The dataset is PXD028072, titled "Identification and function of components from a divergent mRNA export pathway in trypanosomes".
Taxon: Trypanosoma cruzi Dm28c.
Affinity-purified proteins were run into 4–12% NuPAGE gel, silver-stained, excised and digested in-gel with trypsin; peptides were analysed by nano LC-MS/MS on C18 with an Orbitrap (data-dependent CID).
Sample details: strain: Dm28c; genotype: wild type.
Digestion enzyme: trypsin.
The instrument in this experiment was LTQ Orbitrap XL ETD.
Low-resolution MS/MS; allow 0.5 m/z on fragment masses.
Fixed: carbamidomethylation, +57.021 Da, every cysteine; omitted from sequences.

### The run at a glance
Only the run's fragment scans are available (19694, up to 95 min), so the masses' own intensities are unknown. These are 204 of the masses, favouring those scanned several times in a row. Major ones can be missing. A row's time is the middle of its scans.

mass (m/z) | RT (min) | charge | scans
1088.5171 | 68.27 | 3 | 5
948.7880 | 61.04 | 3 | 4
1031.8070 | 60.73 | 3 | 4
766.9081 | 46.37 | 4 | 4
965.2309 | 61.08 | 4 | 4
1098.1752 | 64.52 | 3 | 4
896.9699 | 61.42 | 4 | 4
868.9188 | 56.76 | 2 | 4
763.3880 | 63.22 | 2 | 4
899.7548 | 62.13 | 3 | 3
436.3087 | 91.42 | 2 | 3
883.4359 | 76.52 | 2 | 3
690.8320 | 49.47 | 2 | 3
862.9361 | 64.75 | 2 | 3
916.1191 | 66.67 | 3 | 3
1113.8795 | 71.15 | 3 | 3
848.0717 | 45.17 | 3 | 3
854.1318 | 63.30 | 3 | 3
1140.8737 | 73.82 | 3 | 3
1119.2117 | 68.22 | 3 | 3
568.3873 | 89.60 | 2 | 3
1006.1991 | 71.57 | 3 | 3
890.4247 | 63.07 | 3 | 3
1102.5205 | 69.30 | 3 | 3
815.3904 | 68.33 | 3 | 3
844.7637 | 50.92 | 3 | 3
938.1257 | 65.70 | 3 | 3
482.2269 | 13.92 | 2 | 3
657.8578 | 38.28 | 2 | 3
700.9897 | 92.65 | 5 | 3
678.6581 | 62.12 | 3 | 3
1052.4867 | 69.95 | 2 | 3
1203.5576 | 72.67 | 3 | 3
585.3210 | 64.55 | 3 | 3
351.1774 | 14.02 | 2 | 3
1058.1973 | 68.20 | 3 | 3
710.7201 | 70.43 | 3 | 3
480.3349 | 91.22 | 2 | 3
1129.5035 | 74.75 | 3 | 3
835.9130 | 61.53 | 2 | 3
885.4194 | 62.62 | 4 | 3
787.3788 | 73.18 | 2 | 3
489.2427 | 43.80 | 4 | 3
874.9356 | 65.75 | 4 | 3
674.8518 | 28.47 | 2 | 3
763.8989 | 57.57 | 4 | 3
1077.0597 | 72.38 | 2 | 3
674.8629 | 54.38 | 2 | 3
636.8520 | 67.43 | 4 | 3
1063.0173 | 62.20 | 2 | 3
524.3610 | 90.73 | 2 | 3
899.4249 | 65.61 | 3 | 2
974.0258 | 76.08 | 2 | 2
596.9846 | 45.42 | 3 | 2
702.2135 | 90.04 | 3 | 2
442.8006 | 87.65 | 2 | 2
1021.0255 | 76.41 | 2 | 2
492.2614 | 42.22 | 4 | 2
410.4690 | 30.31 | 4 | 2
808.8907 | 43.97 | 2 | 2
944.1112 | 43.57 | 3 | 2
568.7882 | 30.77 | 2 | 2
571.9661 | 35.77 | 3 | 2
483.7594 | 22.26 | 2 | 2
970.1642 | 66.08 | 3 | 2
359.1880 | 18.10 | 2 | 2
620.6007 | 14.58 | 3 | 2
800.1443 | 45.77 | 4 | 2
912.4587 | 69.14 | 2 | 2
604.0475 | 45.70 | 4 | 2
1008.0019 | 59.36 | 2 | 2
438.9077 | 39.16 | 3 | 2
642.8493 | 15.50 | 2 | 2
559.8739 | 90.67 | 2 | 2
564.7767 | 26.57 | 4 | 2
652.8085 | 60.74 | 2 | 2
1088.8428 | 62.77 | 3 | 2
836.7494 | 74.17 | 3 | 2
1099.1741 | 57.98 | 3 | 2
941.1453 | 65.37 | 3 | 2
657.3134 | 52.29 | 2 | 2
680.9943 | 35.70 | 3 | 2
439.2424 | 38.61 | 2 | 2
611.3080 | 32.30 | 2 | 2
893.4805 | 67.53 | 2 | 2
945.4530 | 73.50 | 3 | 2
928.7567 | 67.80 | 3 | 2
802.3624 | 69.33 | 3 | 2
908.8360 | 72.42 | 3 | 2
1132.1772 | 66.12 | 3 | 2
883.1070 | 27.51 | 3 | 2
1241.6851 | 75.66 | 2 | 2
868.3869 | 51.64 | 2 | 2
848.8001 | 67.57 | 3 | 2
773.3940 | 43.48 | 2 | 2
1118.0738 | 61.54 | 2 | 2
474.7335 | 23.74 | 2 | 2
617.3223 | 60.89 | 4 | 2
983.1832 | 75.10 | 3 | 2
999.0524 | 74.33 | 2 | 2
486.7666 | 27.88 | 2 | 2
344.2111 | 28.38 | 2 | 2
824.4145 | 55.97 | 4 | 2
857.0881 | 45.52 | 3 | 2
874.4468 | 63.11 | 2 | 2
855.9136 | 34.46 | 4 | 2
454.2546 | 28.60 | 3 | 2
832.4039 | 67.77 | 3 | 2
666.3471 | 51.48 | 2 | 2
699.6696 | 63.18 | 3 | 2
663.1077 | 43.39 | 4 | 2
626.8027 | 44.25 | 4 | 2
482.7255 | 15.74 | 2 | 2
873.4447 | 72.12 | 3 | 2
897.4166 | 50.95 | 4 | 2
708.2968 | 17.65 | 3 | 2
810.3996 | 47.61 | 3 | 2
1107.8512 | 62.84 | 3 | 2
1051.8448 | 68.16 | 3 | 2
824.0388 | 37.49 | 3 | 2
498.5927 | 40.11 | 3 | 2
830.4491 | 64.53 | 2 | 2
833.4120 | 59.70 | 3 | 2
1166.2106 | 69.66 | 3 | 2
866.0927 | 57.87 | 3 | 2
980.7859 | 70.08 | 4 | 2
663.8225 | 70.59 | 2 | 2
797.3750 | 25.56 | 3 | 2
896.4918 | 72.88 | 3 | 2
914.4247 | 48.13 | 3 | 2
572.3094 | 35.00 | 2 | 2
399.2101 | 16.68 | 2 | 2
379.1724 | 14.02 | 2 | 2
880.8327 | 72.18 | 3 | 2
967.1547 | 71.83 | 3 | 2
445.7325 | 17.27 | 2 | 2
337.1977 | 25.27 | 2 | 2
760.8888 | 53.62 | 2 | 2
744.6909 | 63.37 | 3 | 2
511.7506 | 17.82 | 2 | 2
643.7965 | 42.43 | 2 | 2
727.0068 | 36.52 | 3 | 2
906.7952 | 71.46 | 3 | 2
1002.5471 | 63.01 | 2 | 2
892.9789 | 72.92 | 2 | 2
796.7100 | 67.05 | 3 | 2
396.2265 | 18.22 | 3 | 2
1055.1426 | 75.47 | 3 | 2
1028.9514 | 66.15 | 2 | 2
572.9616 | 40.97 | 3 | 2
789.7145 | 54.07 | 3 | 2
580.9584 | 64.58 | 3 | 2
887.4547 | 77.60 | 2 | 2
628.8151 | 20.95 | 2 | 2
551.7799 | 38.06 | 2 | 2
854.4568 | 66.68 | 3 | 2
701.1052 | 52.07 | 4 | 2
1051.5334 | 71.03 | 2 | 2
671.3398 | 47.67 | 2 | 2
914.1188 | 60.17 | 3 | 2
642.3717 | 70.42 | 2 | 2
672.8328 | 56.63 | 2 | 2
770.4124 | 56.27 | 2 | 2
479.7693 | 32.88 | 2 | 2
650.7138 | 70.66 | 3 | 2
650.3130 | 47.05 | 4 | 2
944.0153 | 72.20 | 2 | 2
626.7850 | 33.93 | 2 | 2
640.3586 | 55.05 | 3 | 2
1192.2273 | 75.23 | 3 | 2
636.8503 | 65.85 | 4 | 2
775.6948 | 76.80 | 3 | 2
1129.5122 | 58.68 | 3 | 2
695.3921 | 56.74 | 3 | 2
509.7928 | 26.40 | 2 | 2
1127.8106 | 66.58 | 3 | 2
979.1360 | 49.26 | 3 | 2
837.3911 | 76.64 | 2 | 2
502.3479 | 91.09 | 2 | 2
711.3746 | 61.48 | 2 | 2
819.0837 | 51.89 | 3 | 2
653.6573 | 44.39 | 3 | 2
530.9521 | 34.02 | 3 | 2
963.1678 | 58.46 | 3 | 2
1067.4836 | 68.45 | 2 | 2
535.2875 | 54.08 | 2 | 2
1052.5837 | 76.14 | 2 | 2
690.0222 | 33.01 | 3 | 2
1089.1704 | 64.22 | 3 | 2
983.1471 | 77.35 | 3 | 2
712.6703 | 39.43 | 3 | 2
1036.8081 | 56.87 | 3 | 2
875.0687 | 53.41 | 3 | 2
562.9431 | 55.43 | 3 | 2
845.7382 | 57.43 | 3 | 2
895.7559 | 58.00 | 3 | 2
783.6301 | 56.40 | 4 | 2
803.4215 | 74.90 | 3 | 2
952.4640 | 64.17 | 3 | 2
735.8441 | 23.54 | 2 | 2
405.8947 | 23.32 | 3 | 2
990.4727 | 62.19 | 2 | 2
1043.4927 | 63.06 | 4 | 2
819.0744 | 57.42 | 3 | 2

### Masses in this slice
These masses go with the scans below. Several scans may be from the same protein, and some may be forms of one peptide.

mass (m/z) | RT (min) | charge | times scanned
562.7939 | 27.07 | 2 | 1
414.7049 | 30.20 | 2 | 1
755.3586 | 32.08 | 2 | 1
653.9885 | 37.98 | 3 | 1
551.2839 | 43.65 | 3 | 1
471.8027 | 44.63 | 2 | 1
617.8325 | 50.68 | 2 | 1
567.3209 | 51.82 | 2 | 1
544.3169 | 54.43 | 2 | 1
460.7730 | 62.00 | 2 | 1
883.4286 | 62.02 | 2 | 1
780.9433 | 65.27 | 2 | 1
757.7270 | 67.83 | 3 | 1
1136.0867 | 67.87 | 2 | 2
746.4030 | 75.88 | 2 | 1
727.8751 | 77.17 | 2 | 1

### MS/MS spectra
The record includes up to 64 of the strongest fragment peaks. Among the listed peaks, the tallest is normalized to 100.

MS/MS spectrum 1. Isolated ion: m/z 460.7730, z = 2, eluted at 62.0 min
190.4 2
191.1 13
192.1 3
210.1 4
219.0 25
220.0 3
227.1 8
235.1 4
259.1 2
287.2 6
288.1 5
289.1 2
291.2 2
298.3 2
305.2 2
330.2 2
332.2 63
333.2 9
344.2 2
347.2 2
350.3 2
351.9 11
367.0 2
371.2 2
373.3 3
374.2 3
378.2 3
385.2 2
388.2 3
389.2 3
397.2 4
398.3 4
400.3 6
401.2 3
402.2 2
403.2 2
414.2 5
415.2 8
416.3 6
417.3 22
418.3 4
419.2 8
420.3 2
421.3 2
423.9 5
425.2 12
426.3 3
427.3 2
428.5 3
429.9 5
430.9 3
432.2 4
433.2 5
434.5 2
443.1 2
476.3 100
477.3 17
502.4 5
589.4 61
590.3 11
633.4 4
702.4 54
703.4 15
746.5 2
ID: AFLLGMLR
Est. probability: 0.99
Next best: none
Protein: Thioredoxin-like fold domain-containing protein (C3747_42g57, A0A2V2WYD9)
Peak labels: [(419.2, "y3"), (476.3, "y4"), (589.4, "y5"), (702.4, "y6"), (351.9, "y6^2"), (425.2, "y7^2"), (219.0, "b2"), (332.2, "b3"), (502.4, "b5"), (633.4, "b6"), (746.5, "b7"), (191.1, "a2"), (417.3, "a4"), (420.3, "y3 M+1"), (477.3, "y4 M+1"), (590.3, "y5 M+1"), (703.4, "y6 M+1")]

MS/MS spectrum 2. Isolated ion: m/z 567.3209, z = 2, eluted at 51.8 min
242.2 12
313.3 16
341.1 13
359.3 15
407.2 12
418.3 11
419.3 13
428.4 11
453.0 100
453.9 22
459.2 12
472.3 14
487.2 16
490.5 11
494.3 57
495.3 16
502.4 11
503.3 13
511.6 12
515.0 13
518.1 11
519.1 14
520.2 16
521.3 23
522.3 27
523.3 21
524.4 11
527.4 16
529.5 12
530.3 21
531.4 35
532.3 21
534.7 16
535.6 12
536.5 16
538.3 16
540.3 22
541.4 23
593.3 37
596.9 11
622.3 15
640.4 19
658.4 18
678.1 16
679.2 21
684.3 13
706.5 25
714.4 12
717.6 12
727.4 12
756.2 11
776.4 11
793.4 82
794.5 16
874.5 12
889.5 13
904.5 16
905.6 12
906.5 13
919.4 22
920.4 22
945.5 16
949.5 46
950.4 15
ID: AIGVSLVSMTR
Est. probability: 0.99
Next best: none
Protein: Thioredoxin-like fold domain-containing protein (C3747_42g57, A0A2V2WYD9)
Peak labels: [(407.2, "y3"), (494.3, "y4"), (593.3, "y5"), (706.5, "y6"), (793.4, "y7"), (949.5, "y9"), (242.2, "b3"), (341.1, "b4"), (541.4, "b6"), (640.4, "b7"), (727.4, "b8"), (776.4, "y7-17"), (874.5, "y8-18"), (313.3, "a4"), (495.3, "y4 M+1"), (794.5, "y7 M+1"), (950.4, "y9 M+1")]

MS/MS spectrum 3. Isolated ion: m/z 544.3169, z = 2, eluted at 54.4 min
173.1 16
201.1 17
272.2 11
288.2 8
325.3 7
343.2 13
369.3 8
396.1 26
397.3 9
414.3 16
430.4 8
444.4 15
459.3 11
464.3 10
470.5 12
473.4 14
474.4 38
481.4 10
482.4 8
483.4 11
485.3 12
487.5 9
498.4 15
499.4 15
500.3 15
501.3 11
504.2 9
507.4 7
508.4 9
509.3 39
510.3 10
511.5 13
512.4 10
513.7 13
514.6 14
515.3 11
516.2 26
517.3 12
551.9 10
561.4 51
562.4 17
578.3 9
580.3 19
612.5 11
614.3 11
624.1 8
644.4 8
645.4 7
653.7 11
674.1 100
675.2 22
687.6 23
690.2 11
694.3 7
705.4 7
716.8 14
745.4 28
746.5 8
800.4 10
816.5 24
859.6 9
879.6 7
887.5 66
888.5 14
ID: TVAAAISWIR
Est. probability: 0.99
Next best: none
Protein: Thioredoxin-like fold domain-containing protein (C3747_42g57, A0A2V2WYD9)
Peak labels: [(288.2, "y2"), (474.4, "y3"), (561.4, "y4"), (745.4, "y6"), (816.5, "y7"), (887.5, "y8"), (444.4, "y8^2"), (201.1, "b2"), (272.2, "b3"), (343.2, "b4"), (414.3, "b5"), (614.3, "b7"), (325.3, "b4-18"), (509.3, "b6-18"), (173.1, "a2"), (510.3, "b6-18 M+1"), (562.4, "y4 M+1"), (746.5, "y6 M+1"), (888.5, "y8 M+1")]

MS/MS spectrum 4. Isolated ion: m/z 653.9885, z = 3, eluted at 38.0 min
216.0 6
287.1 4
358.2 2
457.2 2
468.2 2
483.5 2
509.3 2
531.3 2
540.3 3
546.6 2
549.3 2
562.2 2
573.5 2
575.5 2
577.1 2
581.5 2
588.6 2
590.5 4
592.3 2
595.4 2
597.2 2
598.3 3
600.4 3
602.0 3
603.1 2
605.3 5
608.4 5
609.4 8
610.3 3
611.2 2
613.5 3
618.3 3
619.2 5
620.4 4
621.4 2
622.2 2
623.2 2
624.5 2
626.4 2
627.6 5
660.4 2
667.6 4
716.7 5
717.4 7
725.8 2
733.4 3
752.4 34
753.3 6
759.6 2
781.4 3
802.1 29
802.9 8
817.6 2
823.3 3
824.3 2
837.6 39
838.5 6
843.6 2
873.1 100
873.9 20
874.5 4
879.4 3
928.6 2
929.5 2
ID: SQAAVAVDAEQEEIEKDK
Est. probability: 0.90
Next best: none
Protein: Cytochrome c oxidase assembly factor (TCDM_05651, V5BI84)
Peak labels: [(752.4, "y13^2"), (802.1, "y14^2"), (837.6, "y15^2"), (873.1, "y16^2"), (216.0, "b2"), (287.1, "b3"), (457.2, "b5")]

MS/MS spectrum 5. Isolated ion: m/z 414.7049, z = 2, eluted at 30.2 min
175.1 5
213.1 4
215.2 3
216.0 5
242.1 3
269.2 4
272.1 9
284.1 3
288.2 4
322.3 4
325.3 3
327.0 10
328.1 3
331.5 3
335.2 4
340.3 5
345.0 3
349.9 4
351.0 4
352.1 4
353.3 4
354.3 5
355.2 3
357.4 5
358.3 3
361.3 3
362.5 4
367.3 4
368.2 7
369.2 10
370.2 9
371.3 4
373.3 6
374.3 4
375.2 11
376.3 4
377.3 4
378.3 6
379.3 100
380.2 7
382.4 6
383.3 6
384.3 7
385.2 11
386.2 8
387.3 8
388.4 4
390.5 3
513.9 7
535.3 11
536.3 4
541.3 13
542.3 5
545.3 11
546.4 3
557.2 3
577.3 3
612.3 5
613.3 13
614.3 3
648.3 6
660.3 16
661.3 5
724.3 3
ID: APDCLPR
Est. probability: 0.99
Next best: none
Protein: Thioredoxin-like fold domain-containing protein (C3747_42g57, A0A2V2WYD9)
Peak labels: [(175.1, "y1"), (272.1, "y2"), (385.2, "y3"), (545.3, "y4"), (660.3, "y5"), (379.3, "y6^2"), (284.1, "b3"), (557.2, "b5"), (368.2, "y3-17"), (546.4, "y4 M+1"), (661.3, "y5 M+1")]

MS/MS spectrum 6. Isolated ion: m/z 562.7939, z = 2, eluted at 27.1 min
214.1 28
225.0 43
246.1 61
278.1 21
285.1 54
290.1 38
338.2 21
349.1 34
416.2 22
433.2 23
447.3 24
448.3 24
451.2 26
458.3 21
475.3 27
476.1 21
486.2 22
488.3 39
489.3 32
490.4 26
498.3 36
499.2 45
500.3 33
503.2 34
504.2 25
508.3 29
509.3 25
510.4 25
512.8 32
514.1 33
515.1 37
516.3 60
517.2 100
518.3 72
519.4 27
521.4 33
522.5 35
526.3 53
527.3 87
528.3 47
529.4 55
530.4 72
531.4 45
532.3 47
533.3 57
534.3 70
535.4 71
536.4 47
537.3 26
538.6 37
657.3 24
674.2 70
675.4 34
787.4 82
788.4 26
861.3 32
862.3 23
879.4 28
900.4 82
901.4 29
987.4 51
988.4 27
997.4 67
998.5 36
ID: HSLLQGNEAR
Est. probability: 0.99
Next best: none
Protein: TOG domain-containing protein (TCDM_06677, V5BG77)
Peak labels: [(246.1, "y2"), (674.2, "y6"), (787.4, "y7"), (900.4, "y8"), (987.4, "y9"), (225.0, "b2"), (338.2, "b3"), (451.2, "b4"), (879.4, "b8"), (657.3, "y6-17"), (433.2, "b4-18"), (675.4, "y6 M+1"), (788.4, "y7 M+1"), (901.4, "y8 M+1"), (988.4, "y9 M+1")]

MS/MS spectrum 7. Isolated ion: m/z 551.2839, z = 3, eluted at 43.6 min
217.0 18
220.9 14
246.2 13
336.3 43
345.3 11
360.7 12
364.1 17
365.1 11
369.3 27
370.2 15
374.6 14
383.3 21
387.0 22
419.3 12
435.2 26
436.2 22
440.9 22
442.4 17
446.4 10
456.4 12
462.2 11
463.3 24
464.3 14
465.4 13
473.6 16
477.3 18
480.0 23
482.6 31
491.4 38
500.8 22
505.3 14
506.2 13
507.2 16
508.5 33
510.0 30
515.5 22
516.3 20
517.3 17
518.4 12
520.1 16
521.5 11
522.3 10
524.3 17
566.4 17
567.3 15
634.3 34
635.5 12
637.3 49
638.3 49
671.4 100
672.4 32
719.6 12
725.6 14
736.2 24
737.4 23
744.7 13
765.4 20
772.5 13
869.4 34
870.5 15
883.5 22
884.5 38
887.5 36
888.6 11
ID: YKDNLMDTPTNIVK
Est. probability: 0.99
Next best: none
Protein: Thioredoxin-like fold domain-containing protein (C3747_42g57, A0A2V2WYD9)
Peak labels: [(246.2, "y2"), (671.4, "y6"), (336.3, "y6^2"), (772.5, "y7"), (387.0, "y7^2"), (887.5, "y8"), (510.0, "y9^2"), (566.4, "y10^2"), (634.3, "b5"), (765.4, "b6"), (383.3, "b6^2"), (440.9, "b7^2"), (491.4, "b8^2"), (638.3, "b11-18^2"), (635.5, "b5 M+1"), (672.4, "y6 M+1"), (888.6, "y8 M+1")]

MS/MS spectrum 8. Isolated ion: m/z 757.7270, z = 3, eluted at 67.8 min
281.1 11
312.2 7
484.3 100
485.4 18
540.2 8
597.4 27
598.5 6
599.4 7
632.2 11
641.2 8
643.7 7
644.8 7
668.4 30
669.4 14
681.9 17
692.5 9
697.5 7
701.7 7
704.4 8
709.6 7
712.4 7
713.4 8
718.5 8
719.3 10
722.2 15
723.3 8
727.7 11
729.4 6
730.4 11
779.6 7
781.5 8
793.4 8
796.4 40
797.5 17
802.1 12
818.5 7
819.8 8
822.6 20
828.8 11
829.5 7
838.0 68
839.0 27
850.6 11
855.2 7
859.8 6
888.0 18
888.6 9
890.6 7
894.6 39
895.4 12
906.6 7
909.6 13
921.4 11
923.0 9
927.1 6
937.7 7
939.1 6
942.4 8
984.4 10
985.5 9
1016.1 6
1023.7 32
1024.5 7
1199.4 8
ID: FYNDTITESQYLQAIPVLR
Est. probability: 0.99
Next best: none
Protein: DUF3592 domain-containing protein (C3747_11g337, A0A2V2XF87)
Peak labels: [(484.3, "y4"), (597.4, "y5"), (668.4, "y6"), (796.4, "y7"), (909.6, "y8"), (540.2, "b4"), (641.2, "b5"), (855.2, "b7"), (984.4, "b8"), (1199.4, "b10"), (681.9, "b11^2"), (838.0, "b14^2"), (894.6, "b15^2"), (729.4, "b12-18^2"), (793.4, "b13-18^2"), (828.8, "b14-18^2"), (485.4, "y4 M+1"), (598.5, "y5 M+1"), (669.4, "y6 M+1"), (797.5, "y7 M+1")]

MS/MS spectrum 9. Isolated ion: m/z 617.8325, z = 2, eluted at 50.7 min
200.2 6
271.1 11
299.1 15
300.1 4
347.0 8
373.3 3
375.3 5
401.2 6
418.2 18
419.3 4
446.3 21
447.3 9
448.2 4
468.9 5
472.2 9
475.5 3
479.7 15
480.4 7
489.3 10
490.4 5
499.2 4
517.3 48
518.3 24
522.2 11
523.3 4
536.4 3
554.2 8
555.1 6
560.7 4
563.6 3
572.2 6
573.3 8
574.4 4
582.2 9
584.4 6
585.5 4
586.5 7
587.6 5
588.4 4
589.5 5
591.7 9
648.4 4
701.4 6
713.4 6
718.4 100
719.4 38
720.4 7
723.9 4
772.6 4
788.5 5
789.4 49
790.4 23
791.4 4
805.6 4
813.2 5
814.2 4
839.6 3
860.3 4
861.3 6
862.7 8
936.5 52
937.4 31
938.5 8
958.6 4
ID: AGAVFAPVFNNK
Est. probability: 0.99
Next best: none
Protein: TOG domain-containing protein (TCDM_06677, V5BG77)
Peak labels: [(375.3, "y3"), (522.2, "y4"), (718.4, "y6"), (789.4, "y7"), (936.5, "y8"), (582.2, "y11^2"), (200.2, "b3"), (299.1, "b4"), (446.3, "b5"), (517.3, "b6"), (713.4, "b8"), (701.4, "y6-17"), (499.2, "b6-18"), (271.1, "a4"), (418.2, "a5"), (489.3, "a6"), (447.3, "b5 M+1"), (523.3, "y4 M+1"), (719.4, "y6 M+1"), (790.4, "y7 M+1"), (937.4, "y8 M+1")]

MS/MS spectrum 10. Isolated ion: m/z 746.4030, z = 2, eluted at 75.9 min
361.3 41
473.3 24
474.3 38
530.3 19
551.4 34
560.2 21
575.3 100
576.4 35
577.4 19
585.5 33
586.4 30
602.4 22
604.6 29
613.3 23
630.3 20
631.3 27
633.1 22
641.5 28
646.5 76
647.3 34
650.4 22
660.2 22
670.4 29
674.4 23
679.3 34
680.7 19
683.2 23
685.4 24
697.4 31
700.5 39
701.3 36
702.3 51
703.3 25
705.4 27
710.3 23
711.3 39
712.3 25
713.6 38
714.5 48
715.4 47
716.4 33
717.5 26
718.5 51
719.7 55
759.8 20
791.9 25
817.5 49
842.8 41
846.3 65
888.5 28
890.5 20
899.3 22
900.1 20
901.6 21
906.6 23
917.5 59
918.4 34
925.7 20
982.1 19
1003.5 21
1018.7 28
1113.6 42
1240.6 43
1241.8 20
ID: [Acetyl]-MLSTEEIATITLK
Est. probability: 0.99
Next best: none
Protein: Uncharacterized protein (C4B63_52g46, A0A2V2V1K8)
Peak labels: [(361.3, "y3"), (474.3, "y4"), (575.3, "y5"), (646.5, "y6"), (888.5, "y8"), (846.3, "b7"), (917.5, "b8"), (1113.6, "b10-18"), (576.4, "y5 M+1"), (647.3, "y6 M+1"), (918.4, "b8 M+1")]

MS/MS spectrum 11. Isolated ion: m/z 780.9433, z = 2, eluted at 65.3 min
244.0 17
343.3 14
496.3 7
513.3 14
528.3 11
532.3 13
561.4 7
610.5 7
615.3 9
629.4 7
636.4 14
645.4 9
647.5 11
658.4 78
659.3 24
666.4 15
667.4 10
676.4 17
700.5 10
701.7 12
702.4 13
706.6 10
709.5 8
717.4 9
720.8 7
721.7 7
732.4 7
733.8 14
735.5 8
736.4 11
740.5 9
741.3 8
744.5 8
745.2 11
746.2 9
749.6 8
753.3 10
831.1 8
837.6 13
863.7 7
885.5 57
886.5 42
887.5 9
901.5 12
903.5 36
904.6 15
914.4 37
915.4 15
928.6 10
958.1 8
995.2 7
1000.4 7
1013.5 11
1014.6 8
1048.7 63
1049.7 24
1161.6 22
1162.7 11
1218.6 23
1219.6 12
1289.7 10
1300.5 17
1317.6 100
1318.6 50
ID: SAIQLYNLPFAVPK
Est. probability: 0.99
Next best: none
Protein: Eukaryotic translation initiation factor 3 subunit I (TCDM_07590, V5BE86)
Peak labels: [(343.3, "y3"), (561.4, "y5"), (658.4, "y6"), (885.5, "y8"), (1048.7, "y9"), (1161.6, "y10"), (1289.7, "y11"), (645.4, "y11^2"), (513.3, "b5"), (676.4, "b6"), (903.5, "b8"), (1000.4, "b9"), (1218.6, "b11"), (1317.6, "b12"), (496.3, "b5-17"), (244.0, "y2 or a3"), (886.5, "y8 M+1"), (904.6, "b8 M+1"), (1049.7, "y9 M+1"), (1162.7, "y10 M+1"), (1219.6, "b11 M+1"), (1318.6, "b12 M+1")]

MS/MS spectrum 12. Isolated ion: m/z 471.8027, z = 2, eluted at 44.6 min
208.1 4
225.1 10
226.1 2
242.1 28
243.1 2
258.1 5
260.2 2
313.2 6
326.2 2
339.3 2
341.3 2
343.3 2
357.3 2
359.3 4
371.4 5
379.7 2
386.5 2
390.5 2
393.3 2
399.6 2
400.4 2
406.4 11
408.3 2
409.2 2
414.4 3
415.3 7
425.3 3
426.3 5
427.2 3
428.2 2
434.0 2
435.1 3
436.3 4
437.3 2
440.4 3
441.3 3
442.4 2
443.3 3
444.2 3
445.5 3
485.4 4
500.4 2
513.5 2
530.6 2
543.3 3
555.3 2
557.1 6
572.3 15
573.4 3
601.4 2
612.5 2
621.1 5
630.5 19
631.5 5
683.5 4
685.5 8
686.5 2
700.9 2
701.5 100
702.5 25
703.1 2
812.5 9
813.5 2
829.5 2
ID: LQASALVLK
Est. probability: 0.75
Next best: IQALEKLK (prob. 0.15)
Different peptides fit this precursor.
Protein: Aminopeptidase (TCDM_05225, V5BNS5), if the peptide is right
Peak labels under the best match: [(260.2, "y2"), (359.3, "y3"), (630.5, "y6"), (701.5, "y7"), (829.5, "y8"), (242.1, "b2"), (313.2, "b3"), (812.5, "y8-17"), (406.4, "y8-18^2"), (225.1, "b2-17"), (443.3, "a5"), (631.5, "y6 M+1"), (702.5, "y7 M+1"), (813.5, "y8-17 M+1")]

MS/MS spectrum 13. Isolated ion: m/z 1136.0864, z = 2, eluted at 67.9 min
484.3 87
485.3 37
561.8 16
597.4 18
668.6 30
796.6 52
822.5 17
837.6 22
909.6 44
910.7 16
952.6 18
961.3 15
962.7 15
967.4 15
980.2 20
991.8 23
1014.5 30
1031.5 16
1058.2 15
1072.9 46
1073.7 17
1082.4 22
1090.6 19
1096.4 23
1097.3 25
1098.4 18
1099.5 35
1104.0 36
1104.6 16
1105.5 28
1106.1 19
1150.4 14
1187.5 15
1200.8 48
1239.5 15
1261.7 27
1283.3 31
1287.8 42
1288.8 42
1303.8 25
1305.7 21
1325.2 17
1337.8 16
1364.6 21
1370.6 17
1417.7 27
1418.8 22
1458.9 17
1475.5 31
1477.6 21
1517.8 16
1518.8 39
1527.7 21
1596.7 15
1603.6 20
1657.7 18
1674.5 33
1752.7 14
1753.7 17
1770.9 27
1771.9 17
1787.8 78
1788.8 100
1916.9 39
The same neutral mass as scan 8, in a different charge state and at about the same time. The peaks in common include scan 8's y4, y5, y6, y7 and y8.
ID: FYNDTITESQYLQAIPVLR
Est. probability: 0.99
Next best: none
Protein: DUF3592 domain-containing protein (C3747_11g337, A0A2V2XF87)
Peak labels: [(484.3, "y4"), (597.4, "y5"), (668.6, "y6"), (796.6, "y7"), (909.6, "y8"), (1072.9, "y9"), (1200.8, "y10"), (1287.8, "y11"), (1517.8, "y13"), (1475.5, "b12"), (1603.6, "b13"), (1787.8, "b15"), (837.6, "b7-18"), (967.4, "b8-17"), (1657.7, "b14-17"), (1770.9, "b15-17"), (485.3, "y4 M+1"), (910.7, "y8 M+1"), (1073.7, "y9 M+1"), (1288.8, "y11 M+1"), (1771.9, "b15-17 M+1"), (1788.8, "b15 M+1")]

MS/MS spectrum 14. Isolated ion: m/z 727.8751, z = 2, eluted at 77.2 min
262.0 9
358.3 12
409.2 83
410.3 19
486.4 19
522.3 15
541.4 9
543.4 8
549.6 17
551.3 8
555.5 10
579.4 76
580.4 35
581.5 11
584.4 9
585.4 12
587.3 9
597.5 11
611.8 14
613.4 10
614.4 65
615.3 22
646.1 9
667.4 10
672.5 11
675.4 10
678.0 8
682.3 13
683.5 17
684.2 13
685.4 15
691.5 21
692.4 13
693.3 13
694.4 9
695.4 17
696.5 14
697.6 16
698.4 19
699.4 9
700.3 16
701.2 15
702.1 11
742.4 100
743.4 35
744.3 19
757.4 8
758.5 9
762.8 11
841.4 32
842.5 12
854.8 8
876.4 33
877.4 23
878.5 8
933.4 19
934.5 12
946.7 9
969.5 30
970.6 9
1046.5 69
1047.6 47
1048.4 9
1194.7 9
ID: [Gln->pyro-Glu]-QFVQQVYGIFSR
Est. probability: 0.99
Next best: none
Protein: TOG domain-containing protein (TCDM_06677, V5BG77)
Peak labels: [(409.2, "y3"), (522.3, "y4"), (579.4, "y5"), (742.4, "y6"), (841.4, "y7"), (969.5, "y8"), (672.5, "y11^2"), (358.3, "b3"), (614.4, "b5"), (876.4, "b7"), (933.4, "b8"), (1046.5, "b9"), (695.4, "b6-18"), (685.4, "a6"), (410.3, "y3 M+1"), (580.4, "y5 M+1"), (615.3, "b5 M+1"), (743.4, "y6 M+1"), (842.5, "y7 M+1"), (877.4, "b7 M+1"), (934.5, "b8 M+1"), (970.6, "y8 M+1"), (1047.6, "b9 M+1")]

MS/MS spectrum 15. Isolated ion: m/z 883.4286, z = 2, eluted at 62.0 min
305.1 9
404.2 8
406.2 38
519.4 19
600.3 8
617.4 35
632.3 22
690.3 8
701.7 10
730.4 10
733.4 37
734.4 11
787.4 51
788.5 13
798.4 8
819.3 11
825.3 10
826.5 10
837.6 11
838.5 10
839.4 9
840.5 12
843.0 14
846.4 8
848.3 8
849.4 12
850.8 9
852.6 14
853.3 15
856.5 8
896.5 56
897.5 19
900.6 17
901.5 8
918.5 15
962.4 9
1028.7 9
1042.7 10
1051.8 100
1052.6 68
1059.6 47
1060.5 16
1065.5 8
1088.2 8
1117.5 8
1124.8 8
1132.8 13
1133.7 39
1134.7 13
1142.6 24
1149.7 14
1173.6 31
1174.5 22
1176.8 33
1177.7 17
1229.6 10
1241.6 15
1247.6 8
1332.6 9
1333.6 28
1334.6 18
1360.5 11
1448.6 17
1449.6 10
ID: IGFDCNYYTLITASK
Est. probability: 0.99
Next best: none
Protein: Eukaryotic translation initiation factor 3 subunit I (TCDM_07590, V5BE86)
Peak labels: [(305.1, "y3"), (406.2, "y4"), (632.3, "y6"), (733.4, "y7"), (896.5, "y8"), (1059.6, "y9"), (1173.6, "y10"), (1333.6, "y11"), (1448.6, "y12"), (798.4, "y13^2"), (1247.6, "b10"), (1360.5, "b11"), (690.3, "b6-17"), (853.3, "b7-17"), (1117.5, "b9-17"), (1229.6, "b10-18"), (1332.6, "a11"), (734.4, "y7 M+1"), (897.5, "y8 M+1"), (1060.5, "y9 M+1"), (1174.5, "y10 M+1"), (1334.6, "y11 M+1"), (1449.6, "y12 M+1")]

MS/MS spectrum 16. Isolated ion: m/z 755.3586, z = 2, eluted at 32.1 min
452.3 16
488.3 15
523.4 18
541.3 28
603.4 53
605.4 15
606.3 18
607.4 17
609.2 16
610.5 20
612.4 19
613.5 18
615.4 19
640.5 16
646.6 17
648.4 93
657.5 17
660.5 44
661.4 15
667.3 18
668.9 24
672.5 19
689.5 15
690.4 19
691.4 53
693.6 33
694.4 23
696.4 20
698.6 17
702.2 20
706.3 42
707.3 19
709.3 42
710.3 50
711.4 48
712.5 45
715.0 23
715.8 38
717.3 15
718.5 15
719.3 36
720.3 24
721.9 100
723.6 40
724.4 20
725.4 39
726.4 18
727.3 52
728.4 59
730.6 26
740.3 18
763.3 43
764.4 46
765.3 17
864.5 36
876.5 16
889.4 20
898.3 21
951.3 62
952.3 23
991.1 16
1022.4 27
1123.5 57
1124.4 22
ID: TATITASTCPTEEK
Est. probability: 0.99
Next best: none
Protein: Uncharacterized protein (TCDM_09441, V5AQ19)
Peak labels: [(603.4, "y5"), (763.3, "y6"), (864.5, "y7"), (951.3, "y8"), (1022.4, "y9"), (1123.5, "y10"), (488.3, "b5"), (541.3, "b6-18"), (889.4, "b9-18"), (952.3, "y8 M+1"), (1124.4, "y10 M+1")]

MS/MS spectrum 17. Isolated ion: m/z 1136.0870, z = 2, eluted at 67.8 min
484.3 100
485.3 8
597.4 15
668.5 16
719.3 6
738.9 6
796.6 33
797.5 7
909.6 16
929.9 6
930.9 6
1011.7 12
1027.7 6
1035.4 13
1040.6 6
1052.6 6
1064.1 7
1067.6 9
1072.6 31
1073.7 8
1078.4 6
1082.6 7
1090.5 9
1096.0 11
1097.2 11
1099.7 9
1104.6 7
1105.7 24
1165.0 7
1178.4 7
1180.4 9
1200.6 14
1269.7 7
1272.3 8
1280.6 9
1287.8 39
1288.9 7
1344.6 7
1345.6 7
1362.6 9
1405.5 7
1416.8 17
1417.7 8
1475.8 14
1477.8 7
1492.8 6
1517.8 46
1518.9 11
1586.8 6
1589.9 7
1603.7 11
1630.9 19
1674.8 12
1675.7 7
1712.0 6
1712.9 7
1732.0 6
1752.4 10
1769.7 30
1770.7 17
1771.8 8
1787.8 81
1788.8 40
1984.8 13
Same neutral mass as scan 8, at another charge and at about the same time. Recurring here: that scan's y4, y5, y6, y7 and y8.
ID: FYNDTITESQYLQAIPVLR
Est. probability: 0.99
Next best: none
Protein: DUF3592 domain-containing protein (C3747_11g337, A0A2V2XF87)
Peak labels: [(484.3, "y4"), (597.4, "y5"), (668.5, "y6"), (796.6, "y7"), (909.6, "y8"), (1072.6, "y9"), (1200.6, "y10"), (1287.8, "y11"), (1416.8, "y12"), (1517.8, "y13"), (1630.9, "y14"), (1732.0, "y15"), (1362.6, "b11"), (1475.8, "b12"), (1603.7, "b13"), (1674.8, "b14"), (1787.8, "b15"), (1269.7, "y11-18"), (1344.6, "b11-18"), (1586.8, "b13-17"), (485.3, "y4 M+1"), (797.5, "y7 M+1"), (1073.7, "y9 M+1"), (1288.9, "y11 M+1"), (1417.7, "y12 M+1"), (1518.9, "y13 M+1"), (1675.7, "b14 M+1"), (1788.8, "b15 M+1")]

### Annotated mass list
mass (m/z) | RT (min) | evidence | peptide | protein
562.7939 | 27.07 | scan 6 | HSLLQGNEAR | TOG domain-containing protein (V5BG77)
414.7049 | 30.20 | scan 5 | APDCLPR | Thioredoxin-like fold domain-containing protein (A0A2V2WYD9)
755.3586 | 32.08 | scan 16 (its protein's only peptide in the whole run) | TATITASTCPTEEK | Uncharacterized protein (V5AQ19) (rests on one peptide)
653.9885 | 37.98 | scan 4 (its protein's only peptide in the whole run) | SQAAVAVDAEQEEIEKDK | Cytochrome c oxidase assembly factor (V5BI84) (rests on one peptide)
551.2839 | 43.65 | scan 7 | YKDNLMDTPTNIVK | Thioredoxin-like fold domain-containing protein (A0A2V2WYD9)
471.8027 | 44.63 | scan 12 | LQASALVLK (uncertain) | Aminopeptidase (V5BNS5), if the peptide is right
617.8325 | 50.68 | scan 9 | AGAVFAPVFNNK | TOG domain-containing protein (V5BG77)
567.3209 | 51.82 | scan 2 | AIGVSLVSMTR | Thioredoxin-like fold domain-containing protein (A0A2V2WYD9)
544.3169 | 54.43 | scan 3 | TVAAAISWIR | Thioredoxin-like fold domain-containing protein (A0A2V2WYD9)
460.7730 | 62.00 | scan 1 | AFLLGMLR | Thioredoxin-like fold domain-containing protein (A0A2V2WYD9)
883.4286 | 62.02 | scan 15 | IGFDCNYYTLITASK | Eukaryotic translation initiation factor 3 subunit I (V5BE86)
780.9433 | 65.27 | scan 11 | SAIQLYNLPFAVPK | Eukaryotic translation initiation factor 3 subunit I (V5BE86)
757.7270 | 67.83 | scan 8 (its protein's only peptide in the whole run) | FYNDTITESQYLQAIPVLR | DUF3592 domain-containing protein (A0A2V2XF87) (rests on one peptide)
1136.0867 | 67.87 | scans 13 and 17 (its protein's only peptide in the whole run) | FYNDTITESQYLQAIPVLR | DUF3592 domain-containing protein (A0A2V2XF87) (rests on one peptide)
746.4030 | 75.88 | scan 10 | [Acetyl]-MLSTEEIATITLK | Uncharacterized protein (A0A2V2V1K8)
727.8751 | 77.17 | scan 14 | [Gln->pyro-Glu]-QFVQQVYGIFSR | TOG domain-containing protein (V5BG77)

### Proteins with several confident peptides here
- Scans 1, 2, 3, 5 and 7: 5 peptides of Thioredoxin-like fold domain-containing protein (C3747_42g57, A0A2V2WYD9). These scans cover residues 128-137, 232-245, 265-275, 281-287 and 296-303 of its 402 residues.
- Scans 6, 9 and 14: 3 peptides of TOG domain-containing protein (TCDM_06677, V5BG77). These scans cover residues 853-864, 948-959 and 1031-1040 of its 1067 residues.
- Scans 11 and 15: 2 peptides of Eukaryotic translation initiation factor 3 subunit I (TCDM_07590, V5BE86). These scans cover residues 121-134 and 204-218 of its 342 residues.